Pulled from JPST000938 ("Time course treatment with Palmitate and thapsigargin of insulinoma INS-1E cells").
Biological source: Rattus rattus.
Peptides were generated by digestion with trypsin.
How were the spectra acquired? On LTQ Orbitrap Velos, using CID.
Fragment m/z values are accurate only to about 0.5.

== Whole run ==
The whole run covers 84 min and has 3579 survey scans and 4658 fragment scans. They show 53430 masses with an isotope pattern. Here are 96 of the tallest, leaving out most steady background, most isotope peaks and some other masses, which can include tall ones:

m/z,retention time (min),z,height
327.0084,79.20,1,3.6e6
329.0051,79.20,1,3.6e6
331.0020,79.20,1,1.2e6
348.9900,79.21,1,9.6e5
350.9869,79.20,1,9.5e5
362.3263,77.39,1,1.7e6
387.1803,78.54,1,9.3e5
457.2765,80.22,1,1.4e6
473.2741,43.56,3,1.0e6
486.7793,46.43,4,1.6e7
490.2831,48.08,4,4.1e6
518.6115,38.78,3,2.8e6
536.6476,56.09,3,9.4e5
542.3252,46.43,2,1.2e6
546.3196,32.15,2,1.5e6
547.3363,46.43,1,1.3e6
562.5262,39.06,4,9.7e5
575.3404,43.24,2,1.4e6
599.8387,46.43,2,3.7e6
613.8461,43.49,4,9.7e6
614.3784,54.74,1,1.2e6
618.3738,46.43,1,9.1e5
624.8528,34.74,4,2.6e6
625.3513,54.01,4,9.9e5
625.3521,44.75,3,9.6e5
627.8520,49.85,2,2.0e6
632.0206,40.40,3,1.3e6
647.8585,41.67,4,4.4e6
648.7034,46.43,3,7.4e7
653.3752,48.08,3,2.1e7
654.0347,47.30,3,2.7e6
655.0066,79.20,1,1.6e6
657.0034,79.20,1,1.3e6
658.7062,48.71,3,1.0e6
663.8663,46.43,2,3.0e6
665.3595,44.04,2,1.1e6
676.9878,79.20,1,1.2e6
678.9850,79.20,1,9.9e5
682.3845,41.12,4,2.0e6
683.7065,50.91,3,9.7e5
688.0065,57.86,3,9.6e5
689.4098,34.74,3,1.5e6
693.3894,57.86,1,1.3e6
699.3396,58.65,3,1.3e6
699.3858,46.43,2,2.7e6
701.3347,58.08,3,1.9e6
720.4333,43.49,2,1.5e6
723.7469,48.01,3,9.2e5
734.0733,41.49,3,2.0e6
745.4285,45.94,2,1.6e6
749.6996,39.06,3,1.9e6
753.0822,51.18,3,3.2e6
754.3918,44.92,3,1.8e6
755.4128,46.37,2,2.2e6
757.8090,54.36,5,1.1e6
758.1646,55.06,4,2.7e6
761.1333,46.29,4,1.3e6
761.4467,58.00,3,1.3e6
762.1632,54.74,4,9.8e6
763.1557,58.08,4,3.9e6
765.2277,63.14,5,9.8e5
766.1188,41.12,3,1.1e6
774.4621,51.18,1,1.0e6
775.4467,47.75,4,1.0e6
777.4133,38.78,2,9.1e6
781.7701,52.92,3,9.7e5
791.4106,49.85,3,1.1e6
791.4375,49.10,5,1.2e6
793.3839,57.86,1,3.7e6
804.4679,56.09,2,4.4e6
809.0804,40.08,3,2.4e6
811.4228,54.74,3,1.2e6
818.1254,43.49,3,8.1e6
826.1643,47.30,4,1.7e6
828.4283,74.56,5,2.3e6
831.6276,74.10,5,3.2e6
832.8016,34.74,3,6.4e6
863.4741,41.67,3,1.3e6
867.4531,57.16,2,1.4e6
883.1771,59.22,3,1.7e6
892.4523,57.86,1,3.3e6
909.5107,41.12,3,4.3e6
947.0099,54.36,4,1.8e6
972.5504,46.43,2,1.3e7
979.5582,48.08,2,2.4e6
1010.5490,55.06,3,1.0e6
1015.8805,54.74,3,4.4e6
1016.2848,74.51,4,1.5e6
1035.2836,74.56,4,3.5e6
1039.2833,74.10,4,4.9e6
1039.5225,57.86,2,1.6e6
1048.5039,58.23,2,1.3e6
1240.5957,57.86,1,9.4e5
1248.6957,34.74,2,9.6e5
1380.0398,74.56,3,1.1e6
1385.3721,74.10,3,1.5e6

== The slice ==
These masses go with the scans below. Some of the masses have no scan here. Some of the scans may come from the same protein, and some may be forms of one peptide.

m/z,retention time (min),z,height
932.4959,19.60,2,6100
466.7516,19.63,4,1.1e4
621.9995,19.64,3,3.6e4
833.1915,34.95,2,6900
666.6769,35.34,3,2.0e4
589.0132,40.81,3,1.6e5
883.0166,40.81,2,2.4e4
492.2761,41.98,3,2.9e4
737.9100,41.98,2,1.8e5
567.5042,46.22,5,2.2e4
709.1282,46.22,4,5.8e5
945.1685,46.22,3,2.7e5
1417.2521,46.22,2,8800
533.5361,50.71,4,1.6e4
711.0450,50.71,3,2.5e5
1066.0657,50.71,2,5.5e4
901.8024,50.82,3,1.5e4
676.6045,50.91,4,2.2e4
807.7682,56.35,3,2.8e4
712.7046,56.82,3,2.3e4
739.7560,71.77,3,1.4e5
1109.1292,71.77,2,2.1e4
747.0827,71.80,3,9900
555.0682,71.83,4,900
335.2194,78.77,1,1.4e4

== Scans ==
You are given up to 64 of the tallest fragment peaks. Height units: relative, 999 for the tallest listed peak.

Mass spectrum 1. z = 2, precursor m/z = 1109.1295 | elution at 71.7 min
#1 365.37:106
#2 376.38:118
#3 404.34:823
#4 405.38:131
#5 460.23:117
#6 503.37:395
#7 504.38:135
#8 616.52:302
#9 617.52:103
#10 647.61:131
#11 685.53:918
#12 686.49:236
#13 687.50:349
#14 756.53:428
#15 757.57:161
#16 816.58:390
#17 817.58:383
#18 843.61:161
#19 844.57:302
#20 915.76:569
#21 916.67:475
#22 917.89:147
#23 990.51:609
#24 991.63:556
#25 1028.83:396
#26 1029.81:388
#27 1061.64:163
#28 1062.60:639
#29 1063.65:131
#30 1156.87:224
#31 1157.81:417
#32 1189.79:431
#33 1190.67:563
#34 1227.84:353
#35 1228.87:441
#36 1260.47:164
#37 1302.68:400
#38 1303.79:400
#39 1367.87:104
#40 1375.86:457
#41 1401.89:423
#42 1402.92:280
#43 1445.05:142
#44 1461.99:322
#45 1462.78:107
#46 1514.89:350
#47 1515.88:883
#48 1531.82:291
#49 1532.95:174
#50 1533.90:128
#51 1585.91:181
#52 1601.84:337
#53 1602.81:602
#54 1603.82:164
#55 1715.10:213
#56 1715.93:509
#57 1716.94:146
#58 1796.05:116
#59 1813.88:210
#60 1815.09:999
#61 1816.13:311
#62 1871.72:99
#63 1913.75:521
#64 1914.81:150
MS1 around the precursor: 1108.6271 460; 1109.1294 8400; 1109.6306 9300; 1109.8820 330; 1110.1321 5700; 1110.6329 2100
Proposed sequence: [iTRAQ8plex]-VVLAEVIQAFSAPENAVR (almost certain, 99%)
Matched peaks:
  685.53 y6
  756.53 y7
  843.61 y8
  990.51 y9
  1061.64 y10
  1189.79 y11
  1302.68 y12
  1401.89 y13
  1601.84 y15
  1715.10 y16
  1813.88 y17
  404.34 b1
  503.37 b2
  616.52 b3
  687.50 b4
  816.58 b5
  915.76 b6
  1028.83 b7
  1156.87 b8
  1227.84 b9
  1461.99 b11
  1796.05 y17-18
  1445.05 b11-17
  376.38 a1
  405.38 b1+i
  504.38 b2+i
  617.52 b3+i
  686.49 y6+i
  757.57 y7+i
  1303.79 y12+i
  1402.92 y13+i

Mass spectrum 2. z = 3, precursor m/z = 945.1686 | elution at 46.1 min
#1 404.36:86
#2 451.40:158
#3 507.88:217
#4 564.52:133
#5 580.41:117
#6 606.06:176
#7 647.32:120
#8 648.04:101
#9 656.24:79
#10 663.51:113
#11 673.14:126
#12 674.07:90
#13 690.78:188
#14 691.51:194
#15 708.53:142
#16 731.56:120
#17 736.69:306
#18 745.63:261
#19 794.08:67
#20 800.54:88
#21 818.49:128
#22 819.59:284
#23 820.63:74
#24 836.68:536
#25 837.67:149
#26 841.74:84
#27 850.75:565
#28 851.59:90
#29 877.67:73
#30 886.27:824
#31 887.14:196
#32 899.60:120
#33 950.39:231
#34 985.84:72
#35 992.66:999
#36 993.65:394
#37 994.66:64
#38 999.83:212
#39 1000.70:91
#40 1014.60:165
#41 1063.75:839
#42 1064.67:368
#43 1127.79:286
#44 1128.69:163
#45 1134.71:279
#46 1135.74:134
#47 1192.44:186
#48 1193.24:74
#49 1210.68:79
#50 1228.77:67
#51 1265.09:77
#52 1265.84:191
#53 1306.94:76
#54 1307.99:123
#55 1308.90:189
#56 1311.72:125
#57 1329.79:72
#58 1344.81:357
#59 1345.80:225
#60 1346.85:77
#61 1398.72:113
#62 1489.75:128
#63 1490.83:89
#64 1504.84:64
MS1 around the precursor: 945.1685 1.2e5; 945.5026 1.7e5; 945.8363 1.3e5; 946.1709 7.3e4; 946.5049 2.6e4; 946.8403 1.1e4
Proposed sequence: [iTRAQ8plex]-VSGDHVDLTTC[Carbamidomethyl]PLAAGVQQEK[iTRAQ8plex] (almost certain, 99%)
Matched peaks:
  451.40 y1
  580.41 y2
  708.53 y3
  836.68 y4
  992.66 y6
  1134.71 y8
  1344.81 y10
  673.14 y10^2
  1504.84 y11
  404.36 b1
  663.51 b4
  800.54 b5
  899.60 b6
  1014.60 b7
  507.88 b7^2
  564.52 b8^2
  1228.77 b9
  1329.79 b10
  1489.75 b11
  745.63 b11^2
  794.08 b12^2
  850.75 b13^2
  886.27 b14^2
  950.39 b16^2
  999.83 b17^2
  1192.44 b20^2
  691.51 y3-17
  818.49 y4-18
  819.59 y4-17
  1210.68 b9-18
  1311.72 b10-18
  736.69 b11-18^2
  841.74 b13-18^2
  1063.75 y7 or b18^2
  1127.79 b19^2 or b8
  820.63 y4-17+i
  837.67 y4+i
  993.65 y6+i
  1135.74 y8+i
  1345.80 y10+i
  1490.83 b11+i

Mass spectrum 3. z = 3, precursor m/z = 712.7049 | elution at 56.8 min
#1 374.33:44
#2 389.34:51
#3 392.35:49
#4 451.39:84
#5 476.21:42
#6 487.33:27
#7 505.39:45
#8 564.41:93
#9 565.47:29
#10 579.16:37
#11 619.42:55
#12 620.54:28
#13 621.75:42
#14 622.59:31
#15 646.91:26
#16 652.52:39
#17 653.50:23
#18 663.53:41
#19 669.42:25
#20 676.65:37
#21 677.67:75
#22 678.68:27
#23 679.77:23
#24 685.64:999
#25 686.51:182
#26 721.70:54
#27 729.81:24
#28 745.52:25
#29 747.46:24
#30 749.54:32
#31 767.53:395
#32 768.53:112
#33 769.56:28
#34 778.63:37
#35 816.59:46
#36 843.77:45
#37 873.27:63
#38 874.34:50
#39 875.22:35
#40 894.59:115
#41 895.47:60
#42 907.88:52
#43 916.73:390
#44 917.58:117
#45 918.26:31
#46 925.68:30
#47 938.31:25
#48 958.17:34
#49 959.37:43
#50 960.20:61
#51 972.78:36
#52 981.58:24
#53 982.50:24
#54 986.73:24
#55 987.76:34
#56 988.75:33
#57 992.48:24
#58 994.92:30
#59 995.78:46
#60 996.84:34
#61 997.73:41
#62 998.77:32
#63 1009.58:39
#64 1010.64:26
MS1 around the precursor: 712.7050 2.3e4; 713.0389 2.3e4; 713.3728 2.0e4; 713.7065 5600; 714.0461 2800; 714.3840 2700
Proposed sequence: [iTRAQ8plex]-SIFDGFRDFQTETIR (almost certain, 99%)
Matched peaks:
  389.34 y3
  619.42 y5
  747.46 y6
  894.59 y7
  1009.58 y8
  685.64 y11^2
  392.35 b1
  652.52 b3
  767.53 b4
  564.41 b7^2
  981.58 b14^2
  451.39 y11-18^3
  749.54 b4-18
  620.54 y5+i
  768.53 b4+i
  895.47 y7+i
  1010.64 y8+i

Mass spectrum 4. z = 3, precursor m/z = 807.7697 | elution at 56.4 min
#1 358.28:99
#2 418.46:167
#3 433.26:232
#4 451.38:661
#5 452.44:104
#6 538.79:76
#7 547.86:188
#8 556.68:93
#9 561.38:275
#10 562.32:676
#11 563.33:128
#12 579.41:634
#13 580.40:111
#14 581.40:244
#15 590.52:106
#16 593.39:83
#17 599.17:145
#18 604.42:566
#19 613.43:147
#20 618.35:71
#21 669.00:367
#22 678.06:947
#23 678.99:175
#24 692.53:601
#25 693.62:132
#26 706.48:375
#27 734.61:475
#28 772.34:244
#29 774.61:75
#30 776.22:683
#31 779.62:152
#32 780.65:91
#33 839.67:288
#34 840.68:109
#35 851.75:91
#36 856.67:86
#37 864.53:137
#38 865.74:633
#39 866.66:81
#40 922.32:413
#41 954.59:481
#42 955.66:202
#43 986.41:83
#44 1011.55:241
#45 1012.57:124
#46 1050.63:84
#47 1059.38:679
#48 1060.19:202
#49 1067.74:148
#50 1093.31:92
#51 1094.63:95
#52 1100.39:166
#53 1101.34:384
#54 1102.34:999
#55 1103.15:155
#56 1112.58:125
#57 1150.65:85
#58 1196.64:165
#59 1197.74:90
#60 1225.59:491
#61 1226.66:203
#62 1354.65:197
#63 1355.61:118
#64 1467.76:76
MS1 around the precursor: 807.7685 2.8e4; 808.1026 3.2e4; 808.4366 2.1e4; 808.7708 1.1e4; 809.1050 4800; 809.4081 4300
Proposed sequence: [iTRAQ8plex]-QC[Carbamidomethyl]IGTM[Oxidation]TIEIDFLQK[iTRAQ8plex] (almost certain, 99%)
Matched peaks:
  451.38 y1
  579.41 y2
  692.53 y3
  839.67 y4
  954.59 y5
  1067.74 y6
  1196.64 y7
  599.17 y7^2
  779.62 y10^2
  433.26 b1
  593.39 b2
  706.48 b3
  864.53 b5
  1011.55 b6
  1112.58 b7
  1225.59 b8
  613.43 b8^2
  1354.65 b9
  678.06 b9^2
  1467.76 b10
  734.61 b10^2
  865.74 b12^2
  922.32 b13^2
  561.38 y2-18
  1050.63 y6-17
  1094.63 b7-18
  547.86 b7-18^2
  604.42 b8-18^2
  669.00 b9-18^2
  856.67 b12-18^2
  452.44 y1+i
  580.40 y2+i
  693.62 y3+i
  840.68 y4+i
  955.66 y5+i
  1012.57 b6+i
  1197.74 y7+i
  1226.66 b8+i
  1355.61 b9+i

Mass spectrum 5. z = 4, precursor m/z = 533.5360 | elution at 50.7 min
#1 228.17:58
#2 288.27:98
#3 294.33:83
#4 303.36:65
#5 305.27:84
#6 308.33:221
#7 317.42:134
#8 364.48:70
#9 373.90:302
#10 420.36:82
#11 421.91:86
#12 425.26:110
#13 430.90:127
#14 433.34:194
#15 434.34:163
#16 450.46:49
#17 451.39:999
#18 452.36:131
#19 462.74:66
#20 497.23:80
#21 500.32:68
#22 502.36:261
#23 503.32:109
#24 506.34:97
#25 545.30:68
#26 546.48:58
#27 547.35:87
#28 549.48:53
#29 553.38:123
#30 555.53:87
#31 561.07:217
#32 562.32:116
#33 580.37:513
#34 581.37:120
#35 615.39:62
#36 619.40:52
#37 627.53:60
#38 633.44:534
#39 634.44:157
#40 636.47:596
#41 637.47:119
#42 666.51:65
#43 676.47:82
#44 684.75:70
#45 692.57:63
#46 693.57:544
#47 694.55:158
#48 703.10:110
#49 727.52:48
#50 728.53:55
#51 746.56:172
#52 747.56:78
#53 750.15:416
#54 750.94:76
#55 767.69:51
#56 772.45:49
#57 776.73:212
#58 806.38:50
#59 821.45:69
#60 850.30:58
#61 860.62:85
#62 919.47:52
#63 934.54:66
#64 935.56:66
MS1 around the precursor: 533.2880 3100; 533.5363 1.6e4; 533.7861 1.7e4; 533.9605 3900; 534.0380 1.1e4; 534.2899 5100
Proposed sequence: [iTRAQ8plex]-QSIINPDW[Dioxidation]NFEK[iTRAQ8plex] (highly likely, 85%)
Matched peaks:
  451.39 y1
  580.37 y2
  727.52 y3
  636.47 y7^2
  693.57 y8^2
  750.15 y9^2
  806.38 y10^2
  433.34 b1
  633.44 b3
  317.42 b3^2
  746.56 b4
  373.90 b4^2
  860.62 b5
  703.10 b9^2
  776.73 b10^2
  502.36 b2-18
  615.39 b3-18
  728.53 b4-18
  452.36 y1+i
  581.37 y2+i
  634.44 b3+i
  747.56 b4+i

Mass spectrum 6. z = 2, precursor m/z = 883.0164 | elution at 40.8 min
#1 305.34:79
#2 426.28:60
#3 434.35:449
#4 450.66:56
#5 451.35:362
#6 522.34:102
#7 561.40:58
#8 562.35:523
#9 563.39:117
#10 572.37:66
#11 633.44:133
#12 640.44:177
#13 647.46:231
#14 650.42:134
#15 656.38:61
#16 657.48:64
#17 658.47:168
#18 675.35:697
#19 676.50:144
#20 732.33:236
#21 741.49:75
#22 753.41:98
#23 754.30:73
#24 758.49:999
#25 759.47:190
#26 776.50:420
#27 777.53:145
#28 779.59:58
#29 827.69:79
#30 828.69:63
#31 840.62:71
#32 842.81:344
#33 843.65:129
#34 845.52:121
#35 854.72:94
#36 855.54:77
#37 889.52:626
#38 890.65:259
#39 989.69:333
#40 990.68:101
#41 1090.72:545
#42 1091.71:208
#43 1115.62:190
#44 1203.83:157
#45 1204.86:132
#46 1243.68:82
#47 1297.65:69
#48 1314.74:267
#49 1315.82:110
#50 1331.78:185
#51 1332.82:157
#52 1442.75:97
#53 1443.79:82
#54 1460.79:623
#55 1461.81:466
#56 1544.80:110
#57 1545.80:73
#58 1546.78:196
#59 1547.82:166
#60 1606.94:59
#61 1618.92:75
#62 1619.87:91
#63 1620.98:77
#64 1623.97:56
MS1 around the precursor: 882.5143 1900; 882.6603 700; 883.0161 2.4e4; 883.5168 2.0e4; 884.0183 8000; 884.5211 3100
Proposed sequence: [iTRAQ8plex]-EQITLPEQAK[iTRAQ8plex] (almost certain, 99%)
Matched peaks:
  451.35 y1
  522.34 y2
  650.42 y3
  779.59 y4
  989.69 y6
  1090.72 y7
  1203.83 y8
  1331.78 y9
  434.35 b1
  562.35 b2
  675.35 b3
  776.50 b4
  889.52 b5
  1115.62 b7
  1243.68 b8
  1314.74 b9
  633.44 y3-17
  657.48 b3-18
  658.47 b3-17
  758.49 b4-18
  1297.65 b9-17
  647.46 a3
  563.39 b2+i
  676.50 b3+i
  777.53 b4+i
  890.65 b5+i
  990.68 y6+i
  1091.71 y7+i
  1204.86 y8+i
  1315.82 b9+i
  1332.82 y9+i

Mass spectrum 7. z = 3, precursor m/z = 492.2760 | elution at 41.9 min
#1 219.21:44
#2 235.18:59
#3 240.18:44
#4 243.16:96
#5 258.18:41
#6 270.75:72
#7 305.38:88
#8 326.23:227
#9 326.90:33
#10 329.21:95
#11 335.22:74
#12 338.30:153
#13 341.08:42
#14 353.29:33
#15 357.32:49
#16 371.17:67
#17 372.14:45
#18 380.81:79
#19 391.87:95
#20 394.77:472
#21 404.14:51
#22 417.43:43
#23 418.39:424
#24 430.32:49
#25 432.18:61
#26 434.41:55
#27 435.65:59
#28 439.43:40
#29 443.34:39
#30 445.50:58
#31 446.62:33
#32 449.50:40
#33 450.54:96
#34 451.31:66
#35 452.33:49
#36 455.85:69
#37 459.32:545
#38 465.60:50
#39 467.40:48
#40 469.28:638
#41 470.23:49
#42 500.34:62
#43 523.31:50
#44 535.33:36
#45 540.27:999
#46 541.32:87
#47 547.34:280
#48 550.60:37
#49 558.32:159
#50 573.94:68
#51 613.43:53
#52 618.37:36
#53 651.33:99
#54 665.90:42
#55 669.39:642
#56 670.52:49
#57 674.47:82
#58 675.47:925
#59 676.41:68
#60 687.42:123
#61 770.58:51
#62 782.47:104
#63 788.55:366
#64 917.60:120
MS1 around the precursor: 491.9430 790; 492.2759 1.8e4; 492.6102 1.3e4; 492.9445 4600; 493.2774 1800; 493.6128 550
Proposed sequence: [iTRAQ8plex]-IEQIEAGTPGR (almost certain, 99%)
Matched peaks:
  329.21 y3
  430.32 y4
  558.32 y6
  687.42 y7
  418.39 b1
  547.34 b2
  675.47 b3
  338.30 b3^2
  788.55 b4
  394.77 b4^2
  917.60 b5
  459.32 b5^2
  523.31 b7^2
  573.94 b8^2
  651.33 b10^2
  782.47 y8-18
  391.87 y8-18^2
  770.58 b4-18
  450.54 b5-18^2
  676.41 b3+i

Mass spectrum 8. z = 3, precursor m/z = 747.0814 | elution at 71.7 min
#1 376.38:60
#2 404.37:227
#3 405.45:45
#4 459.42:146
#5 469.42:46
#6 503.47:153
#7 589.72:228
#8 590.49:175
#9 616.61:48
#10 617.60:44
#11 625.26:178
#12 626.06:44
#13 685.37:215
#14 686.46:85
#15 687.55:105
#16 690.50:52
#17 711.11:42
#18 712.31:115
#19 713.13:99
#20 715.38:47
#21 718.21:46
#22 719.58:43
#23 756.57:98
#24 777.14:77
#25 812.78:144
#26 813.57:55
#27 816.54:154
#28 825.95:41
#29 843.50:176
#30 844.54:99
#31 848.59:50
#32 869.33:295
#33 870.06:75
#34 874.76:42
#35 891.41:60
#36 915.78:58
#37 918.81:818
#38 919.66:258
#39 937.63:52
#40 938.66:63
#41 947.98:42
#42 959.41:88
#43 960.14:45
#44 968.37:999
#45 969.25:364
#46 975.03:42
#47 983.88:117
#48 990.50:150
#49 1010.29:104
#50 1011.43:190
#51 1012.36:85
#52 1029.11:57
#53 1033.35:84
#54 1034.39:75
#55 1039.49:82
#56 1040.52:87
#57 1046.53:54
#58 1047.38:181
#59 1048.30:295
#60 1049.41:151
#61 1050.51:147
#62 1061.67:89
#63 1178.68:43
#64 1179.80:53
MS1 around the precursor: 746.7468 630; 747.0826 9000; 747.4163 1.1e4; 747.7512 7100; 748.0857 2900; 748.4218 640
Proposed sequence: unknown

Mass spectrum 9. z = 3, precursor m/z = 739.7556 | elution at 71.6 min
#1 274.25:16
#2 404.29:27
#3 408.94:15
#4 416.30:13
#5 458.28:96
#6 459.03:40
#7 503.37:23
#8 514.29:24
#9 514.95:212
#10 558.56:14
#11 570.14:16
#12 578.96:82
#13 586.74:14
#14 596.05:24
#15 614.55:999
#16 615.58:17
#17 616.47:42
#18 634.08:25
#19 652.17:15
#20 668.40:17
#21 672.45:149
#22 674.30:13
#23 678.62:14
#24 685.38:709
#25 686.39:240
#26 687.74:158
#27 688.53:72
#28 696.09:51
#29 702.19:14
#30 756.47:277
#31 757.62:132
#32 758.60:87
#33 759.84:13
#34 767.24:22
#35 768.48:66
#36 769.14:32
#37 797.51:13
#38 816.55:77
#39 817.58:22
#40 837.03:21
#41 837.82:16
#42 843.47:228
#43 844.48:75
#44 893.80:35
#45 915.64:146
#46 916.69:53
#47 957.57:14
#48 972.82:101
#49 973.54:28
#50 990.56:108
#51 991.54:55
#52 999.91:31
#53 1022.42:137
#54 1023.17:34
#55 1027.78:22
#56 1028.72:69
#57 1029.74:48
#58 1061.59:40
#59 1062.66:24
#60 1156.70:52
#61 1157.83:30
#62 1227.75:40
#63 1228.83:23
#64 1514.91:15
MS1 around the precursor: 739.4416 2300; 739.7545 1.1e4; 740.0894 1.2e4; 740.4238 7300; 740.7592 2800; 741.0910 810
Same neutral mass as scan 1, at another charge and at about the same time. Recurring here: that scan's b7, b8, b9, y6, y7, y8, y9 and y10.
Proposed sequence: [iTRAQ8plex]-VVLAEVIQAFSAPENAVR (almost certain, 99%)
Matched peaks:
  274.25 y2
  685.38 y6
  756.47 y7
  843.47 y8
  990.56 y9
  1061.59 y10
  404.29 b1
  503.37 b2
  616.47 b3
  816.55 b5
  915.64 b6
  458.28 b6^2
  1028.72 b7
  514.95 b7^2
  1156.70 b8
  578.96 b8^2
  1227.75 b9
  614.55 b9^2
  767.24 b12^2
  972.82 b16^2
  1022.42 b17^2
  973.54 y9-17
  686.39 y6+i
  757.62 y7+i
  817.58 b5+i
  844.48 y8+i
  916.69 b6+i
  991.54 y9+i
  1029.74 b7+i
  1062.66 y10+i
  1157.83 b8+i
  1228.83 b9+i

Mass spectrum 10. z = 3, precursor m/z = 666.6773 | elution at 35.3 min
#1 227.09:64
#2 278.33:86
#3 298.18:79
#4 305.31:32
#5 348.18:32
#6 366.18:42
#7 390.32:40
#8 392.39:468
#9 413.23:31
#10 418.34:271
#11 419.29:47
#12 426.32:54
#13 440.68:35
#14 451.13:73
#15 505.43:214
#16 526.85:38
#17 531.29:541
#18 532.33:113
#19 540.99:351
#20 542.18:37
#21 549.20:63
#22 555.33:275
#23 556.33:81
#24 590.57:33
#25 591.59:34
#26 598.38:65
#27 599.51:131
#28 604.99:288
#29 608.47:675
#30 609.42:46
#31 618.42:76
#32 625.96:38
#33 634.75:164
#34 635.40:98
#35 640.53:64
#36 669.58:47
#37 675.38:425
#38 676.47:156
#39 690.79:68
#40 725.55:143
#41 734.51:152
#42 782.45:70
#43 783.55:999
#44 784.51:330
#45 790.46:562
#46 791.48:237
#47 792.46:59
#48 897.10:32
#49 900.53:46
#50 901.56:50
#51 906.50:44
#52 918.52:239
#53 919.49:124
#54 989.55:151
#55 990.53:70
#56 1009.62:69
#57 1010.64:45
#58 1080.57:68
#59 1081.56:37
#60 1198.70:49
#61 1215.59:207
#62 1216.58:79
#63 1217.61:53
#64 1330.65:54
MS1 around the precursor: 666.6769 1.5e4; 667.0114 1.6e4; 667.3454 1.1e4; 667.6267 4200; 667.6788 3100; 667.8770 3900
Proposed sequence: [iTRAQ8plex]-IHIDPEAQDGSPATSR (almost certain, 99%)
Matched peaks:
  531.29 y5
  618.42 y6
  675.38 y7
  790.46 y8
  918.52 y9
  989.55 y10
  1215.59 y12
  608.47 y12^2
  1330.65 y13
  418.34 b1
  555.33 b2
  278.33 b2^2
  783.55 b4
  392.39 b4^2
  1009.62 b6
  505.43 b6^2
  1080.57 b7
  540.99 b7^2
  604.99 b8^2
  734.51 b11^2
  599.51 y12-18^2
  725.55 b11-18^2
  390.32 a1
  640.53 a3
  419.29 b1+i
  532.33 y5+i
  556.33 b2+i
  676.47 y7+i
  784.51 b4+i
  791.48 y8+i
  919.49 y9+i
  990.53 y10+i
  1010.64 b6+i
  1081.56 b7+i
  1216.58 y12+i

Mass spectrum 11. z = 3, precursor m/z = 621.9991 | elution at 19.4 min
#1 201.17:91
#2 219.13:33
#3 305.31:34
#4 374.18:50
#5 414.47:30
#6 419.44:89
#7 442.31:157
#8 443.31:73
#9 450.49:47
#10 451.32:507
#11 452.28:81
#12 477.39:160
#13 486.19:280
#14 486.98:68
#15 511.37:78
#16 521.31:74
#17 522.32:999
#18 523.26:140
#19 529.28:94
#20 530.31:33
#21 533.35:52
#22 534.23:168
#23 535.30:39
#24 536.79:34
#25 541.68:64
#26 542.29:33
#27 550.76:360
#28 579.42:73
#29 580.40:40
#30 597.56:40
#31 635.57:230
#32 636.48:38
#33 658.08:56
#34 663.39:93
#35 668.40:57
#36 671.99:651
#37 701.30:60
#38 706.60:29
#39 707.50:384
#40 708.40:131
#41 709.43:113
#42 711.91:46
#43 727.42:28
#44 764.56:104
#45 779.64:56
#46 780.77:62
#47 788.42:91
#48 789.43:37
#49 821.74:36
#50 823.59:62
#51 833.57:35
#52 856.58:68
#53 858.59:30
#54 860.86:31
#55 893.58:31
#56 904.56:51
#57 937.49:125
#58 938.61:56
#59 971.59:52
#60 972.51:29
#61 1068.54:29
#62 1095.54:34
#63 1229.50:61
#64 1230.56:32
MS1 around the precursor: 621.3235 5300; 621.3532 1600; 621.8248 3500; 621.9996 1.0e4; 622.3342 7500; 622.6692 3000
Proposed sequence: [iTRAQ8plex]-HSPTEDEEIAK[iTRAQ8plex] (almost certain, 99%)
Matched peaks:
  451.32 y1
  522.32 y2
  635.57 y3
  764.56 y4
  893.58 y5
  668.40 y9^2
  711.91 y10^2
  442.31 b1
  529.28 b2
  727.42 b4
  856.58 b5
  971.59 b6
  486.19 b6^2
  550.76 b7^2
  1229.50 b8
  671.99 b9^2
  707.50 b10^2
  511.37 b2-18
  477.39 b6-18^2
  452.28 y1+i
  523.26 y2+i
  530.31 b2+i
  636.48 y3+i
  972.51 b6+i
  1230.56 b8+i

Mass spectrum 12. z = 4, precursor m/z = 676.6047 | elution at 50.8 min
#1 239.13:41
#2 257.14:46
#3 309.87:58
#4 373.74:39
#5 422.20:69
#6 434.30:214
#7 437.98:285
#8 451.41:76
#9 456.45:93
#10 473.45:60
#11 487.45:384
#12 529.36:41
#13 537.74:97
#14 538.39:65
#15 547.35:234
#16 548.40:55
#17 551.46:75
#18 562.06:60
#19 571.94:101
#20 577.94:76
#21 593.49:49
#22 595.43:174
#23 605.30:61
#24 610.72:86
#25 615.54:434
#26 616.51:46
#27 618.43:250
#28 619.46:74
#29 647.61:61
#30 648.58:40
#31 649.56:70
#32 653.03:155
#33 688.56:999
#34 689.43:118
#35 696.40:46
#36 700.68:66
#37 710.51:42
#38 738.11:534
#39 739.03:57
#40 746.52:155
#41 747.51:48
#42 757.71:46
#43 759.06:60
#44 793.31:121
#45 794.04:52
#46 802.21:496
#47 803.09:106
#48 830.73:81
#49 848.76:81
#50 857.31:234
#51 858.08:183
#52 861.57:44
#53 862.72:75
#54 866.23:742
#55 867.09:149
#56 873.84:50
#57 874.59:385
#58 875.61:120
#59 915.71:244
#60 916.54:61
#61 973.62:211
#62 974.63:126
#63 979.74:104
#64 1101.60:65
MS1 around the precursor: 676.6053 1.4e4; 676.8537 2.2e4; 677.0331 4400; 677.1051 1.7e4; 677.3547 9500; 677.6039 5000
Proposed sequence: [iTRAQ8plex]-ELAQQVQQVADDYGK[iTRAQ8plex]C[Carbamidomethyl]SR (almost certain, 99%)
Matched peaks:
  422.20 y3
  456.45 y5^2
  537.74 y6^2
  595.43 y7^2
  653.03 y8^2
  688.56 y9^2
  738.11 y10^2
  802.21 y11^2
  866.23 y12^2
  915.71 y13^2
  610.72 y13^3
  979.74 y14^2
  434.30 b1
  547.35 b2
  618.43 b3
  746.52 b4
  874.59 b5
  437.98 b5^2
  973.62 b6
  487.45 b6^2
  1101.60 b7
  615.54 b8^2
  700.68 b10^2
  548.40 b2+i
  619.46 b3+i
  747.51 b4+i
  875.61 b5+i
  974.63 b6+i

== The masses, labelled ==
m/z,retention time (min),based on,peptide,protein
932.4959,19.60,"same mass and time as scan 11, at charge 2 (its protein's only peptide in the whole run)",[iTRAQ8plex]-HSPTEDEEIAK[iTRAQ8plex],Map1b (rests on one peptide)
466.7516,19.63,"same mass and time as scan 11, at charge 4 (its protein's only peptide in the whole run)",[iTRAQ8plex]-HSPTEDEEIAK[iTRAQ8plex],Map1b (rests on one peptide)
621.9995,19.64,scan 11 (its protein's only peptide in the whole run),[iTRAQ8plex]-HSPTEDEEIAK[iTRAQ8plex],Map1b (rests on one peptide)
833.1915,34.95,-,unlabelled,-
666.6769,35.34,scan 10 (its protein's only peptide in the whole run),[iTRAQ8plex]-IHIDPEAQDGSPATSR,Pdlim4 (rests on one peptide)
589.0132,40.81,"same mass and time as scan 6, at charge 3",[iTRAQ8plex]-EQITLPEQAK[iTRAQ8plex],Ubxn7
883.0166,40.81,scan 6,[iTRAQ8plex]-EQITLPEQAK[iTRAQ8plex],Ubxn7
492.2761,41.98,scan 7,[iTRAQ8plex]-IEQIEAGTPGR,Txnrd1
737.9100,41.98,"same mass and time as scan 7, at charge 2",[iTRAQ8plex]-IEQIEAGTPGR,Txnrd1
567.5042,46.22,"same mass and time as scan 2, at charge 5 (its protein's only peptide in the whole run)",[iTRAQ8plex]-VSGDHVDLTTC[Carbamidomethyl]PLAAGVQQEK[iTRAQ8plex],Cst6 (rests on one peptide)
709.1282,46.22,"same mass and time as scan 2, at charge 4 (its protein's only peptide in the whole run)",[iTRAQ8plex]-VSGDHVDLTTC[Carbamidomethyl]PLAAGVQQEK[iTRAQ8plex],Cst6 (rests on one peptide)
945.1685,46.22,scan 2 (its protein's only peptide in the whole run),[iTRAQ8plex]-VSGDHVDLTTC[Carbamidomethyl]PLAAGVQQEK[iTRAQ8plex],Cst6 (rests on one peptide)
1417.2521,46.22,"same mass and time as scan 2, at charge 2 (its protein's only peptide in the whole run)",[iTRAQ8plex]-VSGDHVDLTTC[Carbamidomethyl]PLAAGVQQEK[iTRAQ8plex],Cst6 (rests on one peptide)
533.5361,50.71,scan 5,[iTRAQ8plex]-QSIINPDW[Dioxidation]NFEK[iTRAQ8plex],Nsf
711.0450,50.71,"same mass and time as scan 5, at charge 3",[iTRAQ8plex]-QSIINPDW[Dioxidation]NFEK[iTRAQ8plex],Nsf
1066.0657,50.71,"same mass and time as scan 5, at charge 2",[iTRAQ8plex]-QSIINPDW[Dioxidation]NFEK[iTRAQ8plex],Nsf
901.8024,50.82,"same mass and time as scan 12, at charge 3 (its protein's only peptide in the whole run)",[iTRAQ8plex]-ELAQQVQQVADDYGK[iTRAQ8plex]C[Carbamidomethyl]SR,Ddx17 (rests on one peptide)
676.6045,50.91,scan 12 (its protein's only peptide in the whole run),[iTRAQ8plex]-ELAQQVQQVADDYGK[iTRAQ8plex]C[Carbamidomethyl]SR,Ddx17 (rests on one peptide)
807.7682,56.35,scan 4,[iTRAQ8plex]-QC[Carbamidomethyl]IGTM[Oxidation]TIEIDFLQK[iTRAQ8plex],Nsf
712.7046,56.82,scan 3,[iTRAQ8plex]-SIFDGFRDFQTETIR,Ubxn7
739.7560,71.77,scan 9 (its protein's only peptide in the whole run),[iTRAQ8plex]-VVLAEVIQAFSAPENAVR,Grcc10 (rests on one peptide)
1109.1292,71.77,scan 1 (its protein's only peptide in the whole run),[iTRAQ8plex]-VVLAEVIQAFSAPENAVR,Grcc10 (rests on one peptide)
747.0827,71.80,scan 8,unlabelled,-
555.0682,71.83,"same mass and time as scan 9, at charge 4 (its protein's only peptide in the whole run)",[iTRAQ8plex]-VVLAEVIQAFSAPENAVR,Grcc10 (rests on one peptide)
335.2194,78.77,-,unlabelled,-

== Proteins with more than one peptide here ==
- Scans 3 and 6: 2 peptides of UBX domain-containing protein 7 (Ubxn7, A6IRS3, Rattus norvegicus). These scans cover residues 107-121 and 426-435 of its 490 residues.
- Scans 4 and 5: 2 peptides of Vesicle-fusing ATPase (Nsf, Q9QUL6, Rattus norvegicus). These scans cover residues 90-104 and 206-217 of its 744 residues.